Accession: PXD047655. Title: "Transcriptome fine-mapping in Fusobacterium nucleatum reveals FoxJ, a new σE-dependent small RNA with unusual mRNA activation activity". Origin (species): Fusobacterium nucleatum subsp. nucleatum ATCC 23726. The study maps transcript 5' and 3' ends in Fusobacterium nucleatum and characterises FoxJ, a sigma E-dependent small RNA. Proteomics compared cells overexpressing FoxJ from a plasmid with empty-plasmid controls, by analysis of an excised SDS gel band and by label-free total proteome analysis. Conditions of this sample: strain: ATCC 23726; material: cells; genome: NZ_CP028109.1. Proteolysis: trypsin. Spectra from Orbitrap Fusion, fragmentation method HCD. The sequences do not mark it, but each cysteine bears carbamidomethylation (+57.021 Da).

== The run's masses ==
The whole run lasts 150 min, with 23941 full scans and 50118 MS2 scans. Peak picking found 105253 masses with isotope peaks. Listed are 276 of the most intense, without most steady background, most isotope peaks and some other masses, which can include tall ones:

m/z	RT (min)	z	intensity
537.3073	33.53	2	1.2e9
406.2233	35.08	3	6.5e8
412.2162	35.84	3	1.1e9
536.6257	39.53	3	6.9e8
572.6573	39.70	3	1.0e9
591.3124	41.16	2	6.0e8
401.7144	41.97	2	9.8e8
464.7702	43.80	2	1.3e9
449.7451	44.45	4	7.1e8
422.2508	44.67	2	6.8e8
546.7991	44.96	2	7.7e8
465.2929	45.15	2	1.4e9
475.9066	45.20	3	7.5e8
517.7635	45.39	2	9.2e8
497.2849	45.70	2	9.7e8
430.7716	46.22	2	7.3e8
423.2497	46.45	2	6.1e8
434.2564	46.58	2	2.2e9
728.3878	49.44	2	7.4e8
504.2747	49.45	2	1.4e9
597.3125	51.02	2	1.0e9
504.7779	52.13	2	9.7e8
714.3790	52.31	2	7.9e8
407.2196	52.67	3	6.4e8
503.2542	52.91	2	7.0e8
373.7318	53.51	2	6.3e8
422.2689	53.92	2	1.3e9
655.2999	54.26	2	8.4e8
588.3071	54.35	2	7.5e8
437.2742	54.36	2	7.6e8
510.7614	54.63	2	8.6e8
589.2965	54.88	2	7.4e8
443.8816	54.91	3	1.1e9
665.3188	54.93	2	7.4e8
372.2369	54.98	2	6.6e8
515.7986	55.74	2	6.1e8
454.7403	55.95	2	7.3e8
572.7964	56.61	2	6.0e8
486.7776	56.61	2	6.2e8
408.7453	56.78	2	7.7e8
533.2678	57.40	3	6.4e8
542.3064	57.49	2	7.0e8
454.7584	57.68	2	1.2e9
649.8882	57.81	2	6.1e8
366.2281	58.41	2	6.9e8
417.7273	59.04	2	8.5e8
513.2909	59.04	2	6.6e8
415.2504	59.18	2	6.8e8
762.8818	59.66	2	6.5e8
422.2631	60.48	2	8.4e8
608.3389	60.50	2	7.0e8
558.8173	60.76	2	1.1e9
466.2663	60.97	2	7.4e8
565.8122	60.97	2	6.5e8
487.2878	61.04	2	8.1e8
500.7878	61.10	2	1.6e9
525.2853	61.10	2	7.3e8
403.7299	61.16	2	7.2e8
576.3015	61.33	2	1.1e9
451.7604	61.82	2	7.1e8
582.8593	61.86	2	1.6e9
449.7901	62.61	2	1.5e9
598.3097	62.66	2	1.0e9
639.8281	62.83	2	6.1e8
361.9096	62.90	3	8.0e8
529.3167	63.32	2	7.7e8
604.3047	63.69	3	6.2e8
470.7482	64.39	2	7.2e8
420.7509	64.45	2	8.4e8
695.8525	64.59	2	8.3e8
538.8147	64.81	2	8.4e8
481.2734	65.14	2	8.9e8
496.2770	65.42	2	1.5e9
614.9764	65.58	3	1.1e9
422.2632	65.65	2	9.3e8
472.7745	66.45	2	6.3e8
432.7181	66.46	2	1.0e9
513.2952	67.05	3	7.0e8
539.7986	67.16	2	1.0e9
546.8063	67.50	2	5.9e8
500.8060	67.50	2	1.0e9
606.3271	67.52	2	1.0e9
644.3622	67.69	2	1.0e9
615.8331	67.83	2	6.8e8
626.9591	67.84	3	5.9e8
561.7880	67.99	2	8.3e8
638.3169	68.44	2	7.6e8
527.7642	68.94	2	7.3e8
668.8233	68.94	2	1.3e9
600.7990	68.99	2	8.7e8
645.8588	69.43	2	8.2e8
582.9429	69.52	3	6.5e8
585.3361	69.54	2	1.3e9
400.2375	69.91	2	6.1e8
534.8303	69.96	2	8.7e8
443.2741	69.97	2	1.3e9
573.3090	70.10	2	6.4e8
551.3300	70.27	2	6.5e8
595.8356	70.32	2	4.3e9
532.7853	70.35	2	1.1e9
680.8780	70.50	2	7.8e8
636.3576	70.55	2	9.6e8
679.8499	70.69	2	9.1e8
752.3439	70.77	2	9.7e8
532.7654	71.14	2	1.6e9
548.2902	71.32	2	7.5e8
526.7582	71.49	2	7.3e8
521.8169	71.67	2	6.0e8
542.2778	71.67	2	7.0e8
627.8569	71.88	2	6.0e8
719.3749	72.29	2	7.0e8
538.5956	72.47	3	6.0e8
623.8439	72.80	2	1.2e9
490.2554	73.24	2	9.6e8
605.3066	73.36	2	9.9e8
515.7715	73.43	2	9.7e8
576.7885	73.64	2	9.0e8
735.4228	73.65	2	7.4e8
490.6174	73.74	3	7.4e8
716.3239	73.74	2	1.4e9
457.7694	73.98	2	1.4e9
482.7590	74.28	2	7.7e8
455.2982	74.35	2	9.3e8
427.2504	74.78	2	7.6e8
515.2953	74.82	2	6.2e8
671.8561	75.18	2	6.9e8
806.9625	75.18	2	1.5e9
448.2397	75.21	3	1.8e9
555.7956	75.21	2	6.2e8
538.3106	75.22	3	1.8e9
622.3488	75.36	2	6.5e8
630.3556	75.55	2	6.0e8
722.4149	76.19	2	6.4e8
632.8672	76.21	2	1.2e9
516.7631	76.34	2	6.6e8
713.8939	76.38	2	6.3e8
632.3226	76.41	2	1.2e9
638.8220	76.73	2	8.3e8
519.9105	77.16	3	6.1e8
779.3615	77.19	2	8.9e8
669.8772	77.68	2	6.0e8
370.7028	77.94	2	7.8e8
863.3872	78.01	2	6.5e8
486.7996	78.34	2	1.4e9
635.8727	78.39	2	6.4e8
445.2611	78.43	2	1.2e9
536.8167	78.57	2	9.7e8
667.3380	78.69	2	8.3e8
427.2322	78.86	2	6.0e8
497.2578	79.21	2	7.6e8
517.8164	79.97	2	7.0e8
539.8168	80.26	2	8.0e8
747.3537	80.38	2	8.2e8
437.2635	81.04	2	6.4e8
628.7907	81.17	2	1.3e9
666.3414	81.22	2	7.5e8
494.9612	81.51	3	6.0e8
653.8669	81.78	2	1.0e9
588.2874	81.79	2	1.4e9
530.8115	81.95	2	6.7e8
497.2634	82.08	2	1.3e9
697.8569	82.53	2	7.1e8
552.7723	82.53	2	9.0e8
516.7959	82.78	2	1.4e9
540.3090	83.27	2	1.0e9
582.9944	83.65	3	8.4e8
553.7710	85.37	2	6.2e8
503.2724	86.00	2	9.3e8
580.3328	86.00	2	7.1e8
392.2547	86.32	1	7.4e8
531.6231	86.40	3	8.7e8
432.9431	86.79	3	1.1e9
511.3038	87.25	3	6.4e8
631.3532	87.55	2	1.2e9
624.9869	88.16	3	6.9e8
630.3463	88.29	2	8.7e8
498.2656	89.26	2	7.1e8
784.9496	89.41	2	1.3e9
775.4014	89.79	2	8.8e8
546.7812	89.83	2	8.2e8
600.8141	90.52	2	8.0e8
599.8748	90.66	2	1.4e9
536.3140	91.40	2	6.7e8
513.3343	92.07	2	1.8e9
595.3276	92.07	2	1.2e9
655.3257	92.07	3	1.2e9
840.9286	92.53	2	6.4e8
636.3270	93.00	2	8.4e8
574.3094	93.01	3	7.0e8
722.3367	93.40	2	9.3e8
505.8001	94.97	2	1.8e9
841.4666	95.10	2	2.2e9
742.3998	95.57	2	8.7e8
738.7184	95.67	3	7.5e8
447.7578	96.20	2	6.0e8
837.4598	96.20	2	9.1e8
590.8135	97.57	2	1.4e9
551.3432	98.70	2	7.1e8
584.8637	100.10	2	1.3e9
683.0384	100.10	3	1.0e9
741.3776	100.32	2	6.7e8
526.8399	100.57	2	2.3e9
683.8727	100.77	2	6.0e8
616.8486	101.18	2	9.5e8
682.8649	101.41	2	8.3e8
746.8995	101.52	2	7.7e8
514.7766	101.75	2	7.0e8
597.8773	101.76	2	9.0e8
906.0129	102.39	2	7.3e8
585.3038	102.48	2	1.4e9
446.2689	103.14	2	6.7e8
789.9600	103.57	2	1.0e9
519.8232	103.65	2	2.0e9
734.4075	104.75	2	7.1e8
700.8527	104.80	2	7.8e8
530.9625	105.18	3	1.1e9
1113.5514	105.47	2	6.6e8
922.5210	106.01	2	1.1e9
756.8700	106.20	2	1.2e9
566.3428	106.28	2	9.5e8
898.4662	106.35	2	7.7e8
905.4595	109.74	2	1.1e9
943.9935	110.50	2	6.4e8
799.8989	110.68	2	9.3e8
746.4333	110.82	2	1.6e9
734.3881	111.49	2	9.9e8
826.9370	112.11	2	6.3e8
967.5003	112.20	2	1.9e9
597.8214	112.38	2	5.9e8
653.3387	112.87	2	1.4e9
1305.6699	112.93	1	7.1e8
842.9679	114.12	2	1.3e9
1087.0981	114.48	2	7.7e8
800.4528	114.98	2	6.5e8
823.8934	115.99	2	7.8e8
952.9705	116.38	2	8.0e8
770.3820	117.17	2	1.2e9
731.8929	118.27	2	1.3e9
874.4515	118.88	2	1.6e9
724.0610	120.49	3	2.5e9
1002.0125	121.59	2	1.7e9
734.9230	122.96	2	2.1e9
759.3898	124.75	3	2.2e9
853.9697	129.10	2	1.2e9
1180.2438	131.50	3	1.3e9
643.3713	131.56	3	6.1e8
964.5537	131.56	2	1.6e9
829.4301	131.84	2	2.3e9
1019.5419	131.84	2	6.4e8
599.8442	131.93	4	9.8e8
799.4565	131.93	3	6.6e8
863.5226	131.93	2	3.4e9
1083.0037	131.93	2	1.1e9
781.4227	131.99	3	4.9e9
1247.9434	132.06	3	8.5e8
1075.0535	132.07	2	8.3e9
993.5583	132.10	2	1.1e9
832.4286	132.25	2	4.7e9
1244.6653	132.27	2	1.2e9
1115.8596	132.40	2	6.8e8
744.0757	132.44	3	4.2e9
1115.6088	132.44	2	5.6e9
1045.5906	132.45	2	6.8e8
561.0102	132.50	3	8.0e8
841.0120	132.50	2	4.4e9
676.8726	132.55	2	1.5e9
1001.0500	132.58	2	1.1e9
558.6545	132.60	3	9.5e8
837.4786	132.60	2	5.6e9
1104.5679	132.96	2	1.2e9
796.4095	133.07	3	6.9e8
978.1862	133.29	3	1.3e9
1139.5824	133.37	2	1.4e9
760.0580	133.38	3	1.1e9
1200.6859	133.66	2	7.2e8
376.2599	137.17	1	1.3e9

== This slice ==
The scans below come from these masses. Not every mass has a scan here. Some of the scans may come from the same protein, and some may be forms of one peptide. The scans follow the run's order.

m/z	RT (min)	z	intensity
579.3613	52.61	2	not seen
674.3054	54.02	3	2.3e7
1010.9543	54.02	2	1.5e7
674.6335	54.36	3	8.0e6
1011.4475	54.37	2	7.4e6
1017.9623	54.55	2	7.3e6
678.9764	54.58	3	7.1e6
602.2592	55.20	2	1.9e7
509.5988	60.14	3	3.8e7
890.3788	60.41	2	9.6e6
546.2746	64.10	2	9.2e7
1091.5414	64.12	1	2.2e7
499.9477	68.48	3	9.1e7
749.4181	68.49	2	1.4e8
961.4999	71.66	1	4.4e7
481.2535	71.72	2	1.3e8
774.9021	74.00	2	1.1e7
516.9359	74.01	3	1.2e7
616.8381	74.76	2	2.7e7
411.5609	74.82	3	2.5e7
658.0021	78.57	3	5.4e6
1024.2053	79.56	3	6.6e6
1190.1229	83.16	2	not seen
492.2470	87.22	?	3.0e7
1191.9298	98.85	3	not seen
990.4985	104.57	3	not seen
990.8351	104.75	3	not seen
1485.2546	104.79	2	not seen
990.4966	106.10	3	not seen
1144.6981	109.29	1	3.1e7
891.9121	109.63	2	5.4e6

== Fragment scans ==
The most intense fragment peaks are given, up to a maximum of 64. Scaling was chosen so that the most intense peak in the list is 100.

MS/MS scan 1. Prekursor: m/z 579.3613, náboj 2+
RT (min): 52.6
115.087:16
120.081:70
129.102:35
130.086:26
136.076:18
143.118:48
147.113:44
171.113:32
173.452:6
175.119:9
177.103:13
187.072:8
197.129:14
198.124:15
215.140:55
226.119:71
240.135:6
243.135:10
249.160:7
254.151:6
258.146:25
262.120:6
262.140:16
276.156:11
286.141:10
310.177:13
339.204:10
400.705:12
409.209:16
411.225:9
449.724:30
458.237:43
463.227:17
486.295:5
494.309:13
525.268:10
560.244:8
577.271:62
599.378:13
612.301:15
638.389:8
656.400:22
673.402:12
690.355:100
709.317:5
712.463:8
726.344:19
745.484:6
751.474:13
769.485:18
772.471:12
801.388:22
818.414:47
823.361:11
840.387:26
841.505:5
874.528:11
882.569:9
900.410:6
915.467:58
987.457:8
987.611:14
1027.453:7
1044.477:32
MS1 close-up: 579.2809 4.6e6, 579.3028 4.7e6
ID: AVIEK(me)TIIEK (85%); or something else (15%)
What each peak is:
m/z 129.10: y1-H2O
m/z 130.09: y1-NH3
m/z 143.12: a2
m/z 147.11: y1
m/z 171.11: b2
m/z 258.15: y2-H2O
m/z 276.16: y2
m/z 486.30: int IEK(me)T
m/z 494.31: y8^2+
m/z 638.39: b6-H2O
m/z 656.40: b6
m/z 745.48: y6
m/z 751.47: b7-H2O
m/z 769.49: b7
m/z 874.53: y7
m/z 882.57: b8
m/z 987.61: y8

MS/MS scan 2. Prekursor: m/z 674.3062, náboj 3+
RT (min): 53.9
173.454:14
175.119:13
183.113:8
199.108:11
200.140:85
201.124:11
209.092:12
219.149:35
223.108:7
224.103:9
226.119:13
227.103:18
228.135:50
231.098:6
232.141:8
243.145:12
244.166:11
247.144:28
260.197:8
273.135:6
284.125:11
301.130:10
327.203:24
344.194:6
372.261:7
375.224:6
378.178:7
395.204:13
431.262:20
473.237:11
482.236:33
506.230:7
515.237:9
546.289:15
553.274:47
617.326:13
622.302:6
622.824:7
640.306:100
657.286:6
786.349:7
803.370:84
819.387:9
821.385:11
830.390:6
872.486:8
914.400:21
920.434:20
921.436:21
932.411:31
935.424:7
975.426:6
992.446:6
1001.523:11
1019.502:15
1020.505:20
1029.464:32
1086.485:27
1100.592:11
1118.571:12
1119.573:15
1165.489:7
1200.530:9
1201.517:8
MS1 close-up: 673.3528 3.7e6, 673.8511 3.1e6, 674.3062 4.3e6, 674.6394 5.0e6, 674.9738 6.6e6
ID: NKTESNFNGPEYSASYGR (99%)
What each peak is:
m/z 175.12: y1
m/z 199.11: int PE-CO
m/z 209.09: int PE-H2O
m/z 226.12: b2-NH3
m/z 227.10: int PE
m/z 231.10: int TE
m/z 232.14: y2
m/z 243.15: b2
m/z 284.13: int GPE
m/z 344.19: b3
m/z 378.18: y3-NH3
m/z 395.20: y3
m/z 473.24: b4
m/z 482.24: y4
m/z 506.23: y9-H2O^2+
m/z 515.24: y9^2+
m/z 553.27: y5
m/z 640.31: y6
m/z 657.29: b6-NH3
m/z 786.35: y7-NH3
m/z 803.37: y7
m/z 821.39: b7
m/z 914.40: y8-H2O
m/z 932.41: y8
m/z 935.42: b8
m/z 975.43: b9-NH3
m/z 992.45: b9
m/z 1029.46: y9
m/z 1086.49: y10
m/z 1200.53: y11
m/z 1201.52: b11-NH3
Likely also present: VFVESDNALKPK (2+, m/z 673.87): y2 244.17, b2 247.14, y3 372.26, y8 872.49, y9 1001.52, y10 1100.59

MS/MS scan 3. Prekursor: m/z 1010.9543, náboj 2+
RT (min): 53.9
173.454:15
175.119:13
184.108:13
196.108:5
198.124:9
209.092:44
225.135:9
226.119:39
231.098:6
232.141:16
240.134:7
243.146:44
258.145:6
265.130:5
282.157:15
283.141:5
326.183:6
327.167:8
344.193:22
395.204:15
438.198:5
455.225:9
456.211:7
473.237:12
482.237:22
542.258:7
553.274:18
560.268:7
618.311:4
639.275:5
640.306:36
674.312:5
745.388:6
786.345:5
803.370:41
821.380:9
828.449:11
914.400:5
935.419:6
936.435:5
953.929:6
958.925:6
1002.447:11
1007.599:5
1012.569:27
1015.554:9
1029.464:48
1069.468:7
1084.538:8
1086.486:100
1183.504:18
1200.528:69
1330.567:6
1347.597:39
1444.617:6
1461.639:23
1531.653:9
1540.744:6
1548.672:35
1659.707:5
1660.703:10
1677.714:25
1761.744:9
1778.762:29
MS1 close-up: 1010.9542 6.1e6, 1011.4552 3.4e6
Same neutral mass as scan 2, in a different charge state and at about the same time. Recurring here: scan 2's y3, y4, y5, y6, y7, y9, y10 and y11.
ID: NKTESNFNGPEYSASYGR (99%)
What each peak is:
m/z 175.12: y1
m/z 225.14: b2-H2O
m/z 226.12: b2-NH3
m/z 231.10: int TE
m/z 232.14: y2
m/z 243.15: b2
m/z 326.18: b3-H2O
m/z 327.17: b3-NH3
m/z 344.19: b3
m/z 395.20: y3
m/z 455.23: b4-H2O
m/z 456.21: b4-NH3
m/z 473.24: b4
m/z 482.24: y4
m/z 542.26: b5-H2O
m/z 553.27: y5
m/z 560.27: b5
m/z 640.31: y6
m/z 674.31: b6
m/z 786.35: y7-NH3
m/z 803.37: y7
m/z 821.38: b7
m/z 914.40: y8-H2O
m/z 935.42: b8
m/z 953.93: y17^2+
m/z 1002.45: p-NH3^2+
m/z 1029.46: y9
m/z 1069.47: y10-NH3
m/z 1086.49: y10
m/z 1183.50: y11-NH3
m/z 1200.53: y11
m/z 1330.57: y12-NH3
m/z 1347.60: y12
m/z 1444.62: y13-NH3
m/z 1461.64: y13
m/z 1531.65: y14-NH3
m/z 1548.67: y14
m/z 1659.71: y15-H2O
m/z 1660.70: y15-NH3
m/z 1677.71: y15
m/z 1761.74: y16-NH3
m/z 1778.76: y16

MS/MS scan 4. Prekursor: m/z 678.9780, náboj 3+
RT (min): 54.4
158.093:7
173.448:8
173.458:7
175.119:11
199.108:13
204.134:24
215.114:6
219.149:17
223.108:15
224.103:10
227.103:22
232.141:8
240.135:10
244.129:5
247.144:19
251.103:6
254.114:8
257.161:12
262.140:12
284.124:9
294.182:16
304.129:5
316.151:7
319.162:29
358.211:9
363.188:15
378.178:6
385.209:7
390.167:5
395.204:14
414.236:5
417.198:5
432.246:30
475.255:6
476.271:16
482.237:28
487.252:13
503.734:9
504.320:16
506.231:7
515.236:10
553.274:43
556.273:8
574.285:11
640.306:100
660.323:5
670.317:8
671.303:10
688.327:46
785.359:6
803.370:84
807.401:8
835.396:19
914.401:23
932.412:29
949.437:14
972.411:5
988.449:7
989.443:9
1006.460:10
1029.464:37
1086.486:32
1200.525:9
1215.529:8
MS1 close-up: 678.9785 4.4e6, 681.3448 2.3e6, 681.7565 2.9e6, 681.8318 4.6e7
Relative to scan 2, this peptide measures about 14.02 Da heavier. The peaks in common include scan 2's y5, y6, y7, y8, y9, y9^2+, y10 and y11. Shifted by that mass: scan 2's b2 to 257.16, b3 to 358.21, b4 to 487.25, b7 to 835.40, b8 to 949.44.
ID: NK(me)TESNFNGPEYSASYGR (90%)
What each peak is:
m/z 158.09: y1-NH3
m/z 175.12: y1
m/z 199.11: int PE-CO
m/z 215.11: y2-NH3
m/z 223.11: int YS-CO
m/z 227.10: int PE
m/z 232.14: y2
m/z 240.14: b2-NH3
m/z 244.13: b4^2+
m/z 251.10: int YS
m/z 257.16: b2
m/z 284.12: int GPE
m/z 358.21: b3
m/z 378.18: y3-NH3
m/z 390.17: int PEY
m/z 395.20: y3
m/z 482.24: y4
m/z 487.25: b4
m/z 503.73: b9^2+
m/z 506.23: y9-H2O^2+
m/z 515.24: y9^2+
m/z 553.27: y5
m/z 556.27: b5-H2O
m/z 574.29: b5
m/z 640.31: y6
m/z 670.32: b6-H2O
m/z 671.30: b6-NH3
m/z 688.33: b6
m/z 785.36: y7-H2O
m/z 803.37: y7
m/z 807.40: a7
m/z 835.40: b7
m/z 914.40: y8-H2O
m/z 932.41: y8
m/z 949.44: b8
m/z 988.45: b9-H2O
m/z 989.44: b9-NH3
m/z 1006.46: b9
m/z 1029.46: y9
m/z 1086.49: y10
m/z 1200.53: y11
m/z 1215.53: b11-NH3

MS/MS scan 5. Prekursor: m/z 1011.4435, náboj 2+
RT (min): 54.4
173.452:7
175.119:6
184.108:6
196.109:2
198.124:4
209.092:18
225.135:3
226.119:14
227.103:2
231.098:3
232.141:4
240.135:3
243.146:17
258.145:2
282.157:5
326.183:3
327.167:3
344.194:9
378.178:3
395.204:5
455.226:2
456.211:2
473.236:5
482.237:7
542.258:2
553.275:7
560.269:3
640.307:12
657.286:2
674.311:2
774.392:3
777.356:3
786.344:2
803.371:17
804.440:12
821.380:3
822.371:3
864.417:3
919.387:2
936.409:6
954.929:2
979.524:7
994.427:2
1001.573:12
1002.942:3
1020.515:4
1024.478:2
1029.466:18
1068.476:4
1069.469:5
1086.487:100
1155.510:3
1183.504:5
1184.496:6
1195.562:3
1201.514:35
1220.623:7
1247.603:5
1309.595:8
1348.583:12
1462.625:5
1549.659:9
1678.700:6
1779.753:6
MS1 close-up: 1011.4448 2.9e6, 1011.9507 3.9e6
Relative to scan 2, the neutral mass is about 0.98 Da heavier. Shared peaks include that scan's y2, y3, y4, y5, y6, y7, y9 and y10. Shifted by that mass: scan 2's b8 to 936.41, y11 to 1201.51.
ID: NKTESNFN(deam)GPEYSASYGR (99%)
What each peak is:
m/z 175.12: y1
m/z 209.09: int PE-H2O
m/z 225.14: b2-H2O
m/z 226.12: b2-NH3
m/z 227.10: int PE
m/z 231.10: int TE
m/z 232.14: y2
m/z 243.15: b2
m/z 326.18: b3-H2O
m/z 327.17: b3-NH3
m/z 344.19: b3
m/z 378.18: y3-NH3
m/z 395.20: y3
m/z 455.23: b4-H2O
m/z 456.21: b4-NH3
m/z 473.24: b4
m/z 482.24: y4
m/z 542.26: b5-H2O
m/z 553.28: y5
m/z 560.27: b5
m/z 640.31: y6
m/z 657.29: b6-NH3
m/z 674.31: b6
m/z 786.34: y7-NH3
m/z 803.37: y7
m/z 821.38: b7
m/z 919.39: b8-NH3
m/z 936.41: b8
m/z 1002.94: p-NH3^2+
m/z 1029.47: y9
m/z 1068.48: y10-H2O
m/z 1069.47: y10-NH3
m/z 1086.49: y10
m/z 1183.50: y11-H2O
m/z 1184.50: y11-NH3
m/z 1201.51: y11
m/z 1348.58: y12
m/z 1462.63: y13
m/z 1549.66: y14
m/z 1678.70: y15
m/z 1779.75: y16

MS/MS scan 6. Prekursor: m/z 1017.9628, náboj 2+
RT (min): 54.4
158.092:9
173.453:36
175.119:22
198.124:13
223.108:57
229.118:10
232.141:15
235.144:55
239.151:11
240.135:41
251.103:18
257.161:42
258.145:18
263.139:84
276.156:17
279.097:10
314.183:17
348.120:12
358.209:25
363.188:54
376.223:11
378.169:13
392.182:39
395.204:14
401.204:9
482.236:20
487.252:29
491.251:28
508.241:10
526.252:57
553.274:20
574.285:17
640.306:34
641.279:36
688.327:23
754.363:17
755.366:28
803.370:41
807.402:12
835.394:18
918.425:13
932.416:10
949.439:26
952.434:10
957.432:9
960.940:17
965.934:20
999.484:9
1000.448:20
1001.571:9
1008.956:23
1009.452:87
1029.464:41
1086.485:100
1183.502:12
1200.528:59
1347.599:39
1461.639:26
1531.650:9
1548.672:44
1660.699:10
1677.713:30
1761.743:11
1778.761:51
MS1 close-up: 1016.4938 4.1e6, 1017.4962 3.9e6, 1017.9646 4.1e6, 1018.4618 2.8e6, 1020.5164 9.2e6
The same neutral mass as scan 4, at another charge and at about the same time. The peaks in common include scan 4's y4, y5, y6, y7, y8, y9, y10 and y11.
ID: NK(me)TESNFNGPEYSASYGR (90%)
What each peak is:
m/z 158.09: y1-NH3
m/z 175.12: y1
m/z 223.11: int YS-CO
m/z 232.14: y2
m/z 239.15: b2-H2O
m/z 240.14: b2-NH3
m/z 251.10: int YS
m/z 257.16: b2
m/z 358.21: b3
m/z 395.20: y3
m/z 482.24: y4
m/z 487.25: b4
m/z 553.27: y5
m/z 574.29: b5
m/z 640.31: y6
m/z 688.33: b6
m/z 803.37: y7
m/z 807.40: a7
m/z 835.39: b7
m/z 932.42: y8
m/z 949.44: b8
m/z 952.43: y17-NH3^2+
m/z 960.94: y17^2+
m/z 1008.96: p-H2O^2+
m/z 1009.45: p-NH3^2+
m/z 1029.46: y9
m/z 1086.49: y10
m/z 1183.50: y11-NH3
m/z 1200.53: y11
m/z 1347.60: y12
m/z 1461.64: y13
m/z 1531.65: y14-NH3
m/z 1548.67: y14
m/z 1660.70: y15-NH3
m/z 1677.71: y15
m/z 1761.74: y16-NH3
m/z 1778.76: y16

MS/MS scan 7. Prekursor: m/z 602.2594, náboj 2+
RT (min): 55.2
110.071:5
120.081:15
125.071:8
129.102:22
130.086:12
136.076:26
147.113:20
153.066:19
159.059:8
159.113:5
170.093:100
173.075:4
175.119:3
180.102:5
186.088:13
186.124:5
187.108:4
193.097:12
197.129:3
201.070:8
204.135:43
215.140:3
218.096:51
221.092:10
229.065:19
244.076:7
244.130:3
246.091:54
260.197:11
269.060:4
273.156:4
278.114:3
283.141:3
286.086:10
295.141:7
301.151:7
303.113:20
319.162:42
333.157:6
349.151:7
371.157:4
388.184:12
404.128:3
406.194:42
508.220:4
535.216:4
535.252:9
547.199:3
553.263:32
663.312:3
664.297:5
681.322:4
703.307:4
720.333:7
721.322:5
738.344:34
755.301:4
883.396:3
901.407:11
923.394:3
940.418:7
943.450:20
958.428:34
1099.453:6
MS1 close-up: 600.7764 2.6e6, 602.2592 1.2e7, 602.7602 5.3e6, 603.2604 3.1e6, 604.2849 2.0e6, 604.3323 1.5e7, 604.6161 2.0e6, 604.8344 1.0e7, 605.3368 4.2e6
ID: NMGYGQFSN(deam)GK (99%)
What each peak is:
m/z 120.08: imm F
m/z 129.10: y1-H2O
m/z 130.09: y1-NH3
m/z 136.08: imm Y
m/z 147.11: y1
m/z 186.09: int GQ
m/z 186.12: y2-H2O
m/z 187.11: y2-NH3
m/z 193.10: int GY-CO
m/z 204.14: y2
m/z 218.10: a2
m/z 221.09: int GY
m/z 229.07: b2-NH3
m/z 246.09: b2
m/z 278.11: int GYG
m/z 286.09: b3-NH3
m/z 301.15: y3-H2O
m/z 303.11: b3
m/z 319.16: y3
m/z 333.16: int GQF
m/z 349.15: int YGQ
m/z 388.18: y4-H2O
m/z 406.19: y4
m/z 535.25: y5-H2O
m/z 553.26: y5
m/z 663.31: y6-H2O
m/z 664.30: y6-NH3
m/z 681.32: y6
m/z 720.33: y7-H2O
m/z 721.32: y7-NH3
m/z 738.34: y7
m/z 883.40: y8-H2O
m/z 901.41: y8
m/z 940.42: y9-H2O
m/z 958.43: y9

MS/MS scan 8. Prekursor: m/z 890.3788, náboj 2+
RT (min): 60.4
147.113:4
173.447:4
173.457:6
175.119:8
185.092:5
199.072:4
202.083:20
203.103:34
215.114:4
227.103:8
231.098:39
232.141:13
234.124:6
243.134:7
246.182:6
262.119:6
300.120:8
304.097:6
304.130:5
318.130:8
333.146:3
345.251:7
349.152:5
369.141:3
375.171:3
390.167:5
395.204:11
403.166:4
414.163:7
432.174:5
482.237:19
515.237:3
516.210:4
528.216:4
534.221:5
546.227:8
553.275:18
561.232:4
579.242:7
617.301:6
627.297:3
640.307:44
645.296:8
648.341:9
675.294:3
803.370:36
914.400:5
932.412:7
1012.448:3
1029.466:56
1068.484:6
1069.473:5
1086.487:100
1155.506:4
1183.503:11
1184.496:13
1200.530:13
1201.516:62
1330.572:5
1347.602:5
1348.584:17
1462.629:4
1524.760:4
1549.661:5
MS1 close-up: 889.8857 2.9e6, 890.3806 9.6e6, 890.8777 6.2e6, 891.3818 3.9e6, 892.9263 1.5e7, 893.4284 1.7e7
Against scan 5, this peptide measures about 242.13 Da lighter. Recurring here: that scan's y6, y7, y9, y10, y11, y12, y13 and y14. Shifted by that mass: that scan's b6 to 432.17 (b4 here), b7 to 579.24 (b5 here).
ID: TESNFN(deam)GPEYSASYGR (99%)
What each peak is:
m/z 175.12: y1
m/z 202.08: int SN
m/z 203.10: a2
m/z 215.11: y2-NH3
m/z 227.10: int PE
m/z 231.10: b2
m/z 232.14: y2
m/z 234.12: int NF-CO
m/z 262.12: int NF
m/z 300.12: b3-H2O
m/z 318.13: b3
m/z 349.15: int SNF
m/z 390.17: int PEY
m/z 395.20: y3
m/z 414.16: b4-H2O
m/z 432.17: b4
m/z 482.24: y4
m/z 515.24: y9^2+
m/z 553.28: y5
m/z 561.23: b5-H2O
m/z 579.24: b5
m/z 640.31: y6
m/z 803.37: y7
m/z 914.40: y8-H2O
m/z 932.41: y8
m/z 1012.45: y9-NH3
m/z 1029.47: y9
m/z 1068.48: y10-H2O
m/z 1086.49: y10
m/z 1183.50: y11-H2O
m/z 1184.50: y11-NH3
m/z 1201.52: y11
m/z 1330.57: y12-H2O
m/z 1348.58: y12
m/z 1462.63: y13
m/z 1549.66: y14

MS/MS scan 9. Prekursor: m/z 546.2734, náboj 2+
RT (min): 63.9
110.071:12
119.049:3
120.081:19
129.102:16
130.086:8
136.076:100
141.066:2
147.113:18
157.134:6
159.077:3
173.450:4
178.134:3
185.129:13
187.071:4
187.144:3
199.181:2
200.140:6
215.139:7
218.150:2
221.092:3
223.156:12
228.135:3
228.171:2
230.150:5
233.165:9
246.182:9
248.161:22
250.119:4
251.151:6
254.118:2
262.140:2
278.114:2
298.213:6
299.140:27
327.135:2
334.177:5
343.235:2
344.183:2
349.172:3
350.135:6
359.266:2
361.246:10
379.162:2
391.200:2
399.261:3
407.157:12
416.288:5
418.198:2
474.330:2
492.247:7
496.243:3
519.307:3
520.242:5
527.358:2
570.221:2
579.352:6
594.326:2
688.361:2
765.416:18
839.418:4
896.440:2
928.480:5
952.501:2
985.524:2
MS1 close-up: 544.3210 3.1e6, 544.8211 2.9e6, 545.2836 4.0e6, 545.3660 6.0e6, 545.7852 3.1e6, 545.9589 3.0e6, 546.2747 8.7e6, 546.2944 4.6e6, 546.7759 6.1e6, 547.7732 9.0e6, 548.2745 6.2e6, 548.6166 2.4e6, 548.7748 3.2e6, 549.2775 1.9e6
ID: YYGEYGIVK (99%)
What each peak is:
m/z 129.10: y1-H2O
m/z 130.09: y1-NH3
m/z 136.08: imm Y
m/z 147.11: y1
m/z 159.08: int GE-CO
m/z 187.07: int GE
m/z 221.09: int YG
m/z 228.17: y2-H2O
m/z 246.18: y2
m/z 299.14: a2
m/z 327.14: b2
m/z 334.18: int YGI
m/z 350.14: int YGE
m/z 359.27: y3
m/z 399.26: y4-NH3
m/z 407.16: int GEYG
m/z 416.29: y4
m/z 579.35: y5
m/z 765.42: y7
m/z 928.48: y8

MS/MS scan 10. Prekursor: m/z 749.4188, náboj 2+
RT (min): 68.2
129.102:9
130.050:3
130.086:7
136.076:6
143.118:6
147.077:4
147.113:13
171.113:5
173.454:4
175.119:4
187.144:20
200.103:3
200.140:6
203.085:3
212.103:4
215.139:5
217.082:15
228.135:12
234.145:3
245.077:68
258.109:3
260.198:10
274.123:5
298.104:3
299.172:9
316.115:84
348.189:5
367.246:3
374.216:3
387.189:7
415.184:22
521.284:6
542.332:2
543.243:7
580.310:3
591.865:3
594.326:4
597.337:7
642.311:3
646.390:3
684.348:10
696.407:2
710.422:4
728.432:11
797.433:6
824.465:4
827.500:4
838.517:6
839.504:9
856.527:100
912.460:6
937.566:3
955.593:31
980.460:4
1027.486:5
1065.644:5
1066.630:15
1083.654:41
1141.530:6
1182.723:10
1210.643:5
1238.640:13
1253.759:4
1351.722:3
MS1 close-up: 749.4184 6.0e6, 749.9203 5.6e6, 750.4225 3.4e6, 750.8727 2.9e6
ID: DEAVQVPLRTEIK (99%)
What each peak is:
m/z 129.10: y1-H2O
m/z 130.09: y1-NH3
m/z 143.12: int AV-CO
m/z 147.11: y1
m/z 171.11: int AV
m/z 200.14: int VQ-CO
m/z 217.08: a2
m/z 228.14: int VQ
m/z 245.08: b2
m/z 260.20: y2
m/z 298.10: b3-H2O
m/z 299.17: int AVQ
m/z 316.12: b3
m/z 367.25: int PLR
m/z 387.19: a4
m/z 415.18: b4
m/z 542.33: y9^2+
m/z 543.24: b5
m/z 591.87: y10^2+
m/z 597.34: int PLRTE
m/z 642.31: b6
m/z 646.39: y5
m/z 710.42: int PLRTEI
m/z 838.52: y7-H2O
m/z 839.50: y7-NH3
m/z 856.53: y7
m/z 955.59: y8
m/z 1065.64: y9-H2O
m/z 1066.63: y9-NH3
m/z 1083.65: y9
m/z 1182.72: y10
m/z 1210.64: a11
m/z 1238.64: b11
m/z 1253.76: y11
m/z 1351.72: b12

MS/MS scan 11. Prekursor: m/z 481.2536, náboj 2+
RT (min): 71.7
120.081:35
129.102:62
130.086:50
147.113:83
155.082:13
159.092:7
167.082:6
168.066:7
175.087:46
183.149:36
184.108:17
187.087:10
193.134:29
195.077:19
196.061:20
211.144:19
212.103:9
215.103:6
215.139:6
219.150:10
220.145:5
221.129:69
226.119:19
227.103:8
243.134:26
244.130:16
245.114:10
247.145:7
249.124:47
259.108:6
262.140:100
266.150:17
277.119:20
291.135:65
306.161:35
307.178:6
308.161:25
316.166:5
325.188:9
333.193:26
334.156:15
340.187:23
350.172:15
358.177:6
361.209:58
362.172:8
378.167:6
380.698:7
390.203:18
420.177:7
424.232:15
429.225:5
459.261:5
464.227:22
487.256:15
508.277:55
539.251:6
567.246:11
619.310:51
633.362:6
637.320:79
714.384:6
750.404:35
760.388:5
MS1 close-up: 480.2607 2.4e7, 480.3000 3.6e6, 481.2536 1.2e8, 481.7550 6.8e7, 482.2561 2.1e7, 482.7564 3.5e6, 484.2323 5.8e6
ID: NPLEFVDK (99%)
What each peak is:
m/z 120.08: imm F
m/z 129.10: y1-H2O
m/z 130.09: y1-NH3
m/z 147.11: y1
m/z 183.15: int PL-CO
m/z 184.11: a2
m/z 195.08: b2-NH3
m/z 211.14: int PL
m/z 212.10: b2
m/z 215.10: int VD
m/z 215.14: int LE-CO
m/z 219.15: int FV-CO
m/z 243.13: int LE
m/z 244.13: y2-H2O
m/z 245.11: y2-NH3
m/z 247.15: int FV
m/z 249.12: int EF-CO
m/z 259.11: int EF-H2O
m/z 262.14: y2
m/z 277.12: int EF
m/z 307.18: b3-H2O
m/z 308.16: b3-NH3
m/z 325.19: b3
m/z 340.19: int PLE
m/z 361.21: y3
m/z 362.17: int FVD
m/z 390.20: int LEF
m/z 424.23: y7^2+
m/z 487.26: int PLEF
m/z 508.28: y4
m/z 619.31: y5-H2O
m/z 637.32: y5
m/z 750.40: y6

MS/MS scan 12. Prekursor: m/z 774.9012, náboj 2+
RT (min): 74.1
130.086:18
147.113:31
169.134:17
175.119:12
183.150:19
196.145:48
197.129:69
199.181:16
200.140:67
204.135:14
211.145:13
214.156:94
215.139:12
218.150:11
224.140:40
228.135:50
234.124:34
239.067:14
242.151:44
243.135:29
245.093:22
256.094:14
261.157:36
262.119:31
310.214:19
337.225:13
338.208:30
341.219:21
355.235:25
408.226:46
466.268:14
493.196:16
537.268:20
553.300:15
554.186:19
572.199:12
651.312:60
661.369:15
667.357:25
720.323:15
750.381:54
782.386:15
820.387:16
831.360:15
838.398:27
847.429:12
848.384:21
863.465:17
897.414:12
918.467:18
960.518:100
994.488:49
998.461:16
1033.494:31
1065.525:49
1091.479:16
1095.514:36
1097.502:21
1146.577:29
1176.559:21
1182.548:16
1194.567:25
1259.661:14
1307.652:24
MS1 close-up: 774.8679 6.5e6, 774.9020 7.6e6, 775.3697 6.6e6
ID: KGSSNNPIVNEFGGK selected as M+1 (98%)
What each peak is:
m/z 130.09: y1-NH3
m/z 147.11: y1
m/z 204.14: y2
m/z 261.16: y3
m/z 262.12: int FGG
m/z 310.21: int PIV
m/z 408.23: y4
m/z 537.27: y5
m/z 553.30: int PIVNE
m/z 651.31: y6
m/z 750.38: y7
m/z 863.47: y8
m/z 960.52: y9

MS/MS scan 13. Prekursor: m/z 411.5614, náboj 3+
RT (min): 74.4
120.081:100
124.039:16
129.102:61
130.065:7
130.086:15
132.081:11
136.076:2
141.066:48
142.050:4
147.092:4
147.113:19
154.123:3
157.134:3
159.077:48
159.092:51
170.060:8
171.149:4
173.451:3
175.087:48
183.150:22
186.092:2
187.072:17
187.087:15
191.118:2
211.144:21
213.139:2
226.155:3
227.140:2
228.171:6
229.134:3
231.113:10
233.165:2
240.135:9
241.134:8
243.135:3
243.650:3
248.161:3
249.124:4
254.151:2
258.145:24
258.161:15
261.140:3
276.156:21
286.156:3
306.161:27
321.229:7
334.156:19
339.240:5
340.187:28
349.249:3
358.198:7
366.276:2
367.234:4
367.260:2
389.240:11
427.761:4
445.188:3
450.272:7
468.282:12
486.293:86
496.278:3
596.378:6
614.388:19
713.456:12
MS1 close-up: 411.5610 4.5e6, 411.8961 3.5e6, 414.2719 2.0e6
ID: GEFWVKPLEK (99%)
What each peak is:
m/z 120.08: imm F
m/z 129.10: y1-H2O
m/z 130.09: y1-NH3
m/z 147.11: y1
m/z 159.08: a2
m/z 159.09: imm W
m/z 183.15: int PL-CO
m/z 187.07: b2
m/z 211.14: int PL
m/z 226.16: int KP
m/z 228.17: int VK
m/z 243.14: int LE
m/z 243.65: y4^2+
m/z 258.15: y2-H2O
m/z 258.16: int WV-CO
m/z 276.16: y2
m/z 286.16: int WV
m/z 306.16: int FW-CO
m/z 334.16: int FW
m/z 339.24: int KPL
m/z 340.19: int PLE
m/z 389.24: y3
m/z 450.27: y7^2+
m/z 468.28: y4-H2O
m/z 486.29: y4
m/z 596.38: y5-H2O
m/z 614.39: y5
m/z 713.46: y6

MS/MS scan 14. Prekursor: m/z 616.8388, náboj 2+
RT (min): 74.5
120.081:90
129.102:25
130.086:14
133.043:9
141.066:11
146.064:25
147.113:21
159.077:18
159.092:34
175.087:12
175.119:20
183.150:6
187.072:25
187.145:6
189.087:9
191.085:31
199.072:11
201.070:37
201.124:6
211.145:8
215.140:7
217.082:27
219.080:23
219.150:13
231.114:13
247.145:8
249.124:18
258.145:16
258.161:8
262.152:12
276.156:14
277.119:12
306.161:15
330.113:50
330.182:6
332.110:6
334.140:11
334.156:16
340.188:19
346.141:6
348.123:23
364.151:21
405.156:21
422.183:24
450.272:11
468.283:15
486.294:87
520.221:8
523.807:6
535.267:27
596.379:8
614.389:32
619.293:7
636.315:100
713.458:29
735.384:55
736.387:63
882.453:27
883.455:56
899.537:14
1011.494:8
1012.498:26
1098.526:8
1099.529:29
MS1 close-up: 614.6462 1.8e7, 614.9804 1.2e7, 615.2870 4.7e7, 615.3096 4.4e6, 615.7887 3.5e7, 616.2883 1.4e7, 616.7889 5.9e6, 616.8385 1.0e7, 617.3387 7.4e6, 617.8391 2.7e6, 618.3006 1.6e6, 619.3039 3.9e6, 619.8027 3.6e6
Same neutral mass as scan 13, at another charge and at about the same time. Recurring here: scan 13's b2, y1, y2, y4, y5, y6 and y7^2+.
ID: GEFWVKPLEK (99%)
What each peak is:
m/z 120.08: imm F
m/z 129.10: y1-H2O
m/z 130.09: y1-NH3
m/z 147.11: y1
m/z 159.08: a2
m/z 159.09: imm W
m/z 187.07: b2
m/z 258.15: y2-H2O
m/z 276.16: y2
m/z 334.14: b3
m/z 340.19: int PLE
m/z 450.27: y7^2+
m/z 468.28: y4-H2O
m/z 486.29: y4
m/z 520.22: b4
m/z 523.81: y8^2+
m/z 535.27: b9-NH3^2+
m/z 596.38: y5-H2O
m/z 614.39: y5
m/z 619.29: b5
m/z 713.46: y6
m/z 899.54: y7
Likely also present: MSEFVTLCSR (2+, m/z 615.29): y1 175.12, b2 219.08, y2 262.15, b3 348.12, y3 422.18, y5 636.32, y6 735.38, y7 882.45, y8 1011.49, y9 1098.53

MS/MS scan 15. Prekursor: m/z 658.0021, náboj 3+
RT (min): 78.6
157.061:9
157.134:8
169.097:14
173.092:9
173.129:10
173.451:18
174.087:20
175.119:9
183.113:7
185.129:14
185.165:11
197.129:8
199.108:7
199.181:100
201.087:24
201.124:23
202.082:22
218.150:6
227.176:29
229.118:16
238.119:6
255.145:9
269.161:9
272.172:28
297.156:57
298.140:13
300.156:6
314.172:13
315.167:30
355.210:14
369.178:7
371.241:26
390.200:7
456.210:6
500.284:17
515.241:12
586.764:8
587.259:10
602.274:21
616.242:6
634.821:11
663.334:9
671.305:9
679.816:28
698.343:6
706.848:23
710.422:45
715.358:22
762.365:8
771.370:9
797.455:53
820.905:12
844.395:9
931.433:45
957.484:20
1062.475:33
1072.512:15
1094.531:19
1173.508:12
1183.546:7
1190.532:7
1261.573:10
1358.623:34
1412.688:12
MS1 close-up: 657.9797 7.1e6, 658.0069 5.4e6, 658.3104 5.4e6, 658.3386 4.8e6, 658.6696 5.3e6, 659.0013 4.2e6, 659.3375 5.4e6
ID: SNKNSIGIFGDNSNINFK selected as M+3 (40%); or something else (60%)
What each peak is:
m/z 174.09: a2
m/z 202.08: b2
m/z 634.82: y11^2+
m/z 663.33: y12^2+

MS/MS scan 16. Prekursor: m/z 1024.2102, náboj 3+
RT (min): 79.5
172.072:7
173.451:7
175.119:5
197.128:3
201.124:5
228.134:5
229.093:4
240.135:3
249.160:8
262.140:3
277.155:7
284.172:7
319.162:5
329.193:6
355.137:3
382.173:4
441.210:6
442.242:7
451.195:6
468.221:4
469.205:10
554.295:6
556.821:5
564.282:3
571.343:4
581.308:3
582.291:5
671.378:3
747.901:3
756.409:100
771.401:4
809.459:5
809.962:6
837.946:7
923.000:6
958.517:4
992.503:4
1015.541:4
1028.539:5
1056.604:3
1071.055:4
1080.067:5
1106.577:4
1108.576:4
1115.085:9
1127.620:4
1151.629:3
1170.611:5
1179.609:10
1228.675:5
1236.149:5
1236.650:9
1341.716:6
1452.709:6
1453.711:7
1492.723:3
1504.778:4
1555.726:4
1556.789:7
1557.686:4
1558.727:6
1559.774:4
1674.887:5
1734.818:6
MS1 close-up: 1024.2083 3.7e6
ID: LNGTGGIIEAKN(deam)AGIGLYGNKGTVTVEGTHK (30%); or LNGTGGIIEAKNAGIGLYGN(deam)KGTVTVEGTHK (20%); or something else (50%)
Same sequence; the site is what is uncertain.
What each peak is, taking the likeliest candidate:
m/z 228.13: b2
m/z 284.17: y2
m/z 442.24: y4
m/z 771.40: y7
m/z 1028.54: y10

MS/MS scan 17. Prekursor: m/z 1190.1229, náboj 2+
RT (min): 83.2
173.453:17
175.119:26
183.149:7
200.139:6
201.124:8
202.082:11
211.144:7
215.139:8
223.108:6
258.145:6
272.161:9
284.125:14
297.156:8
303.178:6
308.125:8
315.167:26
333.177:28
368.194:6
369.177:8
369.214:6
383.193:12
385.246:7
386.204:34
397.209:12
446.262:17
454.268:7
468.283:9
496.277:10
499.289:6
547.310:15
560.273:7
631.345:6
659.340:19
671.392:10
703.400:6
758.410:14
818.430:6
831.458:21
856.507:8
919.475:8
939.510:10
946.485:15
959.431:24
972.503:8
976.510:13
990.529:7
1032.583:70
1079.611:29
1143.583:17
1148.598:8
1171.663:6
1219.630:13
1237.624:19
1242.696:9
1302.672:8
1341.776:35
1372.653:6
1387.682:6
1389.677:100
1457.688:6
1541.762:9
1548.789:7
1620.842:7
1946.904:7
ID: NSIAIYGKDTAATLNGNLNIGEK selected as M+2 (65%); or NSIAIYGKDTAATLN(deam)GNLNIGEK selected as M+1 (15%); or NSIAIYGKDTAATLNGNLN(deam)IGEK selected as M+1 (5%); or something else (15%)
A deamidated peptide is hard to tell from a heavier isotope of the unmodified one.
What each peak is, taking the likeliest candidate:
m/z 202.08: b2
m/z 258.15: y2-H2O
m/z 297.16: b3-H2O
m/z 315.17: b3
m/z 333.18: y3
m/z 368.19: b4-H2O
m/z 369.18: b4-NH3
m/z 386.20: b4
m/z 446.26: y4
m/z 499.29: b5

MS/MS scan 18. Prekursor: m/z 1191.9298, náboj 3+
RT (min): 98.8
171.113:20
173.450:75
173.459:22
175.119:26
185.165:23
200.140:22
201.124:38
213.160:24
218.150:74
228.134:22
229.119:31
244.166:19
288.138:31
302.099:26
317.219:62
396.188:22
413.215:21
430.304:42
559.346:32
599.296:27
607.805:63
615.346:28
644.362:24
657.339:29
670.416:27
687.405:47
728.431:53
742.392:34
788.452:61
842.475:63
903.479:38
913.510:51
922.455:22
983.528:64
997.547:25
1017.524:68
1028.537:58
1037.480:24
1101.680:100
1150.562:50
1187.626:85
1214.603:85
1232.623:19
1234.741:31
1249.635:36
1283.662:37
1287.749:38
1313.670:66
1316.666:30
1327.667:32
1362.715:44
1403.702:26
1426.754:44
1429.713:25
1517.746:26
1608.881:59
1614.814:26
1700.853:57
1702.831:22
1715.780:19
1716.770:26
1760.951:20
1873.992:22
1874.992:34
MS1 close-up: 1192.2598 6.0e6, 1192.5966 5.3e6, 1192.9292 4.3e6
ID: VTNKGTINVNGEVIGMVVEDTSEGLNDTGAEIVAK (90%)
What each peak is:
m/z 200.14: y2-H2O
m/z 201.12: b2
m/z 218.15: y2
m/z 288.14: int GMV
m/z 317.22: y3
m/z 430.30: y4
m/z 559.35: y5
m/z 687.41: y7
m/z 788.45: y8
m/z 903.48: y9
m/z 1017.52: y10
m/z 1187.63: y12
m/z 1316.67: y13
m/z 1403.70: y14

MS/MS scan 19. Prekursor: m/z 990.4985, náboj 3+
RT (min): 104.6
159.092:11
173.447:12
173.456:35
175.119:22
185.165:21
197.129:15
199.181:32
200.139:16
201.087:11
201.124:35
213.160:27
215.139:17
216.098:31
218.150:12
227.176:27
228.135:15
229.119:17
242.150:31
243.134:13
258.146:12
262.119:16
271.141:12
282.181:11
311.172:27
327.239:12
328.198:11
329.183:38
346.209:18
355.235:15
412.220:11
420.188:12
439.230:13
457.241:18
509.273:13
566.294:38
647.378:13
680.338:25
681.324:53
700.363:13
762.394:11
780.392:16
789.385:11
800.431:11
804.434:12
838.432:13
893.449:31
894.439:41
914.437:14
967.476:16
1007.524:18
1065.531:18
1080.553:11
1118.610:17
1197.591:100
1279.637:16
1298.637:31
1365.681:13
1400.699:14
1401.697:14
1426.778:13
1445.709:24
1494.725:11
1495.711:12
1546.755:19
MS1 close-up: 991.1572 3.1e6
ID: GAISQISLTAGTFNIESGNTINVN(deam)GYQAK (90%)
What each peak is:
m/z 200.14: y2-H2O
m/z 201.12: y2-NH3
m/z 218.15: y2
m/z 242.15: b3
m/z 311.17: b4-H2O
m/z 328.20: y3-H2O
m/z 329.18: b4
m/z 346.21: y3
m/z 420.19: int GTFN
m/z 439.23: b5-H2O
m/z 457.24: b5
m/z 509.27: y4
m/z 566.29: y5
m/z 681.32: y6
m/z 780.39: y7
m/z 894.44: y8
m/z 1007.52: y9
m/z 1279.64: y12
m/z 1495.71: y14

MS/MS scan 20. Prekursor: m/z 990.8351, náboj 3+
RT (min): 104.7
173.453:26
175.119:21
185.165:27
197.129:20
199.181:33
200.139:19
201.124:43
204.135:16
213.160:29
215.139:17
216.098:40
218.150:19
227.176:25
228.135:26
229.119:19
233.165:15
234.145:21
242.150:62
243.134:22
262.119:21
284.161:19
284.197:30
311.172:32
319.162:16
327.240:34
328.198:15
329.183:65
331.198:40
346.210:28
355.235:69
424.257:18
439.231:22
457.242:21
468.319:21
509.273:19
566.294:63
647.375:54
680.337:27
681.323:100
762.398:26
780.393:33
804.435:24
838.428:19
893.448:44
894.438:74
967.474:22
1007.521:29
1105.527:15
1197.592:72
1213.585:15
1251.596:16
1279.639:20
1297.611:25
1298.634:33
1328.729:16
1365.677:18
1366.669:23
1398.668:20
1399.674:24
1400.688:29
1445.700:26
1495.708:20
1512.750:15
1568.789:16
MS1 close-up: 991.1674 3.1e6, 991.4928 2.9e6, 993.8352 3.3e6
ID: GAISQISLTAGTFNIESGNTINVN(deam)GYQAK selected as M+1 (90%)
What each peak is:
m/z 200.14: y2-H2O
m/z 201.12: y2-NH3
m/z 218.15: y2
m/z 242.15: b3
m/z 311.17: b4-H2O
m/z 328.20: y3-H2O
m/z 329.18: b4
m/z 346.21: y3
m/z 439.23: b5-H2O
m/z 457.24: b5
m/z 509.27: y4
m/z 566.29: y5
m/z 681.32: y6
m/z 780.39: y7
m/z 894.44: y8
m/z 1007.52: y9
m/z 1279.64: y12
m/z 1366.67: y13
m/z 1495.71: y14

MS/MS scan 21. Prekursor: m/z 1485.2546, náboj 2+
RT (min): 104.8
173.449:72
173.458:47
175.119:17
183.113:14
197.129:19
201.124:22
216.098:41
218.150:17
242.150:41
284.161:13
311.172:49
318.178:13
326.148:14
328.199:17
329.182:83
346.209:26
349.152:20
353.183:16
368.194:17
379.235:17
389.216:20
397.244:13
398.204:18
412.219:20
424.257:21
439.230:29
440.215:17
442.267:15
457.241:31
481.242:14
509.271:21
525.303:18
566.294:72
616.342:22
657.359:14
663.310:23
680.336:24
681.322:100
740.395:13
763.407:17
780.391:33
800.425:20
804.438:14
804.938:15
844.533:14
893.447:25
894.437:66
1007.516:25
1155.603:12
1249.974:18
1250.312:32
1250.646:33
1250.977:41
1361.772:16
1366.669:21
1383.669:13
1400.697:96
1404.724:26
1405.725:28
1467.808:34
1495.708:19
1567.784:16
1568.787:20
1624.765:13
The same neutral mass as scan 19, at another charge and at about the same time. Recurring here: scan 19's y3, y4, y5, y6, y7, y8, y9 and y14.
ID: GAISQISLTAGTFNIESGNTINVN(deam)GYQAK (98%)
What each peak is:
m/z 201.12: y2-NH3
m/z 218.15: y2
m/z 242.15: b3
m/z 311.17: b4-H2O
m/z 328.20: y3-H2O
m/z 329.18: b4
m/z 346.21: y3
m/z 349.15: int GYQ
m/z 439.23: b5-H2O
m/z 440.22: b5-NH3
m/z 442.27: int ISQI
m/z 457.24: b5
m/z 509.27: y4
m/z 566.29: y5
m/z 657.36: b7
m/z 681.32: y6
m/z 780.39: y7
m/z 894.44: y8
m/z 1007.52: y9
m/z 1366.67: y13
m/z 1495.71: y14

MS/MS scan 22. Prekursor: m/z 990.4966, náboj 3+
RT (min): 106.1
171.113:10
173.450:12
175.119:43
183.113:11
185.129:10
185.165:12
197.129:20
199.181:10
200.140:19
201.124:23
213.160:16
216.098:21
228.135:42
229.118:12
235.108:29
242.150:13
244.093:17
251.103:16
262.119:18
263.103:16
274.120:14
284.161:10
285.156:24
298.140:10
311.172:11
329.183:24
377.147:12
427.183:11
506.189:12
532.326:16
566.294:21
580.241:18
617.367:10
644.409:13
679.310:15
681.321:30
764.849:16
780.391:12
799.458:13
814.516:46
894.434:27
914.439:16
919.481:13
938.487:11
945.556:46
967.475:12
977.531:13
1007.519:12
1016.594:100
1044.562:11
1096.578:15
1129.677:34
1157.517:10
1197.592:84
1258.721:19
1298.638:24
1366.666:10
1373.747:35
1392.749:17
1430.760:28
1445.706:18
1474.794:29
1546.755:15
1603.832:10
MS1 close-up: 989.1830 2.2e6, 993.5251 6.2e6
Same precursor as scan 19, but 2 min later. Recurring here: scan 19's b3, b4, y5, y6, y7, y8 and y9.
ID: GAISQISLTAGTFNIESGNTINVN(deam)GYQAK (90%)
What each peak is:
m/z 200.14: y2-H2O
m/z 201.12: y2-NH3
m/z 242.15: b3
m/z 311.17: b4-H2O
m/z 329.18: b4
m/z 566.29: y5
m/z 681.32: y6
m/z 780.39: y7
m/z 894.43: y8
m/z 1007.52: y9
m/z 1366.67: y13
m/z 1474.79: b15
m/z 1603.83: b16

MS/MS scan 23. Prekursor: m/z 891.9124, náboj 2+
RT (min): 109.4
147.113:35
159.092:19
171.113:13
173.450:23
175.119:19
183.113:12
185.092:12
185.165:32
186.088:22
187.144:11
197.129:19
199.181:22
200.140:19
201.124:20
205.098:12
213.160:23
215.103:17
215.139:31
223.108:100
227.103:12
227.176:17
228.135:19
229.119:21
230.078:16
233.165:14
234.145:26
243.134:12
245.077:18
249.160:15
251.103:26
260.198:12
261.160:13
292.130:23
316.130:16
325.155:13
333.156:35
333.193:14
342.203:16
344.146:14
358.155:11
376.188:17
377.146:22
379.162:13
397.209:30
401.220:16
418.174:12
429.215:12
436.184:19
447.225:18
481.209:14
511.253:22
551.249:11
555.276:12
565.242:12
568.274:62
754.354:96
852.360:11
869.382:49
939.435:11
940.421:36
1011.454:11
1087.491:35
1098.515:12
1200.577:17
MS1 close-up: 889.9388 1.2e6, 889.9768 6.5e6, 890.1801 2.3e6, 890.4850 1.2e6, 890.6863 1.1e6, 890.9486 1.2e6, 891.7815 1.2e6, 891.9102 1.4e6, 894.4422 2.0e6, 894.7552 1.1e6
ID: SYQGFIFAN(deam)WGNYSK (99%)
What each peak is:
m/z 147.11: y1
m/z 159.09: imm W
m/z 186.09: int QG
m/z 205.10: int GF
m/z 223.11: a2
m/z 233.17: int FI-CO
m/z 234.15: y2
m/z 251.10: b2
m/z 261.16: int FI
m/z 292.13: int YQ
m/z 333.16: int QGF
m/z 358.16: int WGN
m/z 379.16: b3
m/z 397.21: y3
m/z 418.17: b4-H2O
m/z 436.18: b4
m/z 447.23: int IFAN(deam)
m/z 511.25: y4
m/z 551.25: y5-NH3
m/z 565.24: b5-H2O
m/z 568.27: y5
m/z 754.35: y6
m/z 852.36: y7-NH3
m/z 869.38: y7
m/z 940.42: y8
m/z 1011.45: b9-H2O
m/z 1087.49: y9
m/z 1200.58: y10

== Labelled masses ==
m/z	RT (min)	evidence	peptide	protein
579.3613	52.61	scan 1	AVIEK(me)TIIEK	Outer membrane autotransporter barrel domain protein (D5REK4)
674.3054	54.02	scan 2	NKTESNFNGPEYSASYGR	Outer membrane autotransporter barrel domain protein (D5REK4)
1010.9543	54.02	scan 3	NKTESNFNGPEYSASYGR	Outer membrane autotransporter barrel domain protein (D5REK4)
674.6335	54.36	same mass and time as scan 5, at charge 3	NKTESNFN(deam)GPEYSASYGR	Outer membrane autotransporter barrel domain protein (D5REK4)
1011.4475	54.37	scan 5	NKTESNFN(deam)GPEYSASYGR	Outer membrane autotransporter barrel domain protein (D5REK4)
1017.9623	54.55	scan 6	NK(me)TESNFNGPEYSASYGR	Outer membrane autotransporter barrel domain protein (D5REK4)
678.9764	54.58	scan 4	NK(me)TESNFNGPEYSASYGR	Outer membrane autotransporter barrel domain protein (D5REK4)
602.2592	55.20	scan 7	NMGYGQFSN(deam)GK	Outer membrane autotransporter barrel domain protein (D5REK4)
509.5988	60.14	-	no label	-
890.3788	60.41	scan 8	TESNFN(deam)GPEYSASYGR	Outer membrane autotransporter barrel domain protein (D5REK4)
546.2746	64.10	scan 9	YYGEYGIVK	Outer membrane autotransporter barrel domain protein (D5REK4)
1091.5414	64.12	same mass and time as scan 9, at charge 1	YYGEYGIVK	Outer membrane autotransporter barrel domain protein (D5REK4)
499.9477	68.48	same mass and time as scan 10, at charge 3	DEAVQVPLRTEIK	Outer membrane autotransporter barrel domain protein (D5REK4)
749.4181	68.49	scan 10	DEAVQVPLRTEIK	Outer membrane autotransporter barrel domain protein (D5REK4)
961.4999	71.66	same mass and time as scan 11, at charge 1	NPLEFVDK	Outer membrane autotransporter barrel domain protein (D5REK4)
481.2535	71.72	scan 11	NPLEFVDK	Outer membrane autotransporter barrel domain protein (D5REK4)
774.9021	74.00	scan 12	KGSSNNPIVNEFGGK selected as M+1	a variant or close relative of Outer membrane autotransporter barrel domain protein (D5REK4)
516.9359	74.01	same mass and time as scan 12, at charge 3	KGSSNNPIVNEFGGK selected as M+1	a variant or close relative of Outer membrane autotransporter barrel domain protein (D5REK4)
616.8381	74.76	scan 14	GEFWVKPLEK	Outer membrane autotransporter barrel domain protein (D5REK4)
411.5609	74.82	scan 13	GEFWVKPLEK	Outer membrane autotransporter barrel domain protein (D5REK4)
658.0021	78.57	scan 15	SNKNSIGIFGDNSNINFK selected as M+3 (only a guess)	a variant or close relative of Outer membrane autotransporter barrel domain protein (D5REK4), if the peptide is right
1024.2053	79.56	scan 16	LNGTGGIIEAKN(deam)AGIGLYGNKGTVTVEGTHK (only a guess)	a variant or close relative of Outer membrane autotransporter barrel domain protein (D5REK4), if the peptide is right
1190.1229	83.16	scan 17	NSIAIYGKDTAATLNGNLNIGEK selected as M+2 (uncertain)	a variant or close relative of Outer membrane autotransporter barrel domain protein (D5REK4)
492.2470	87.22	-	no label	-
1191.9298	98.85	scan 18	VTNKGTINVNGEVIGMVVEDTSEGLNDTGAEIVAK	a variant or close relative of Outer membrane autotransporter barrel domain protein (D5REK4)
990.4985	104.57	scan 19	GAISQISLTAGTFNIESGNTINVN(deam)GYQAK	Outer membrane autotransporter barrel domain protein (D5REK4)
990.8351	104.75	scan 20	GAISQISLTAGTFNIESGNTINVN(deam)GYQAK selected as M+1	Outer membrane autotransporter barrel domain protein (D5REK4)
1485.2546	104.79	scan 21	GAISQISLTAGTFNIESGNTINVN(deam)GYQAK	Outer membrane autotransporter barrel domain protein (D5REK4)
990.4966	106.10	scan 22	GAISQISLTAGTFNIESGNTINVN(deam)GYQAK	Outer membrane autotransporter barrel domain protein (D5REK4)
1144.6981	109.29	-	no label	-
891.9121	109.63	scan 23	SYQGFIFAN(deam)WGNYSK	Outer membrane autotransporter barrel domain protein (D5REK4)

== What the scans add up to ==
- Scans 1, 2, 3, 4, 5, 6, 7, 8, 9, 10, 11, 12, 13, 14, 17, 18, 19, 20, 21, 22 and 23: 13 peptides of Outer membrane autotransporter barrel domain protein (HMPREF0397_1639, D5REK4) or of its close relatives. Scans 15 and 16 may belong here too.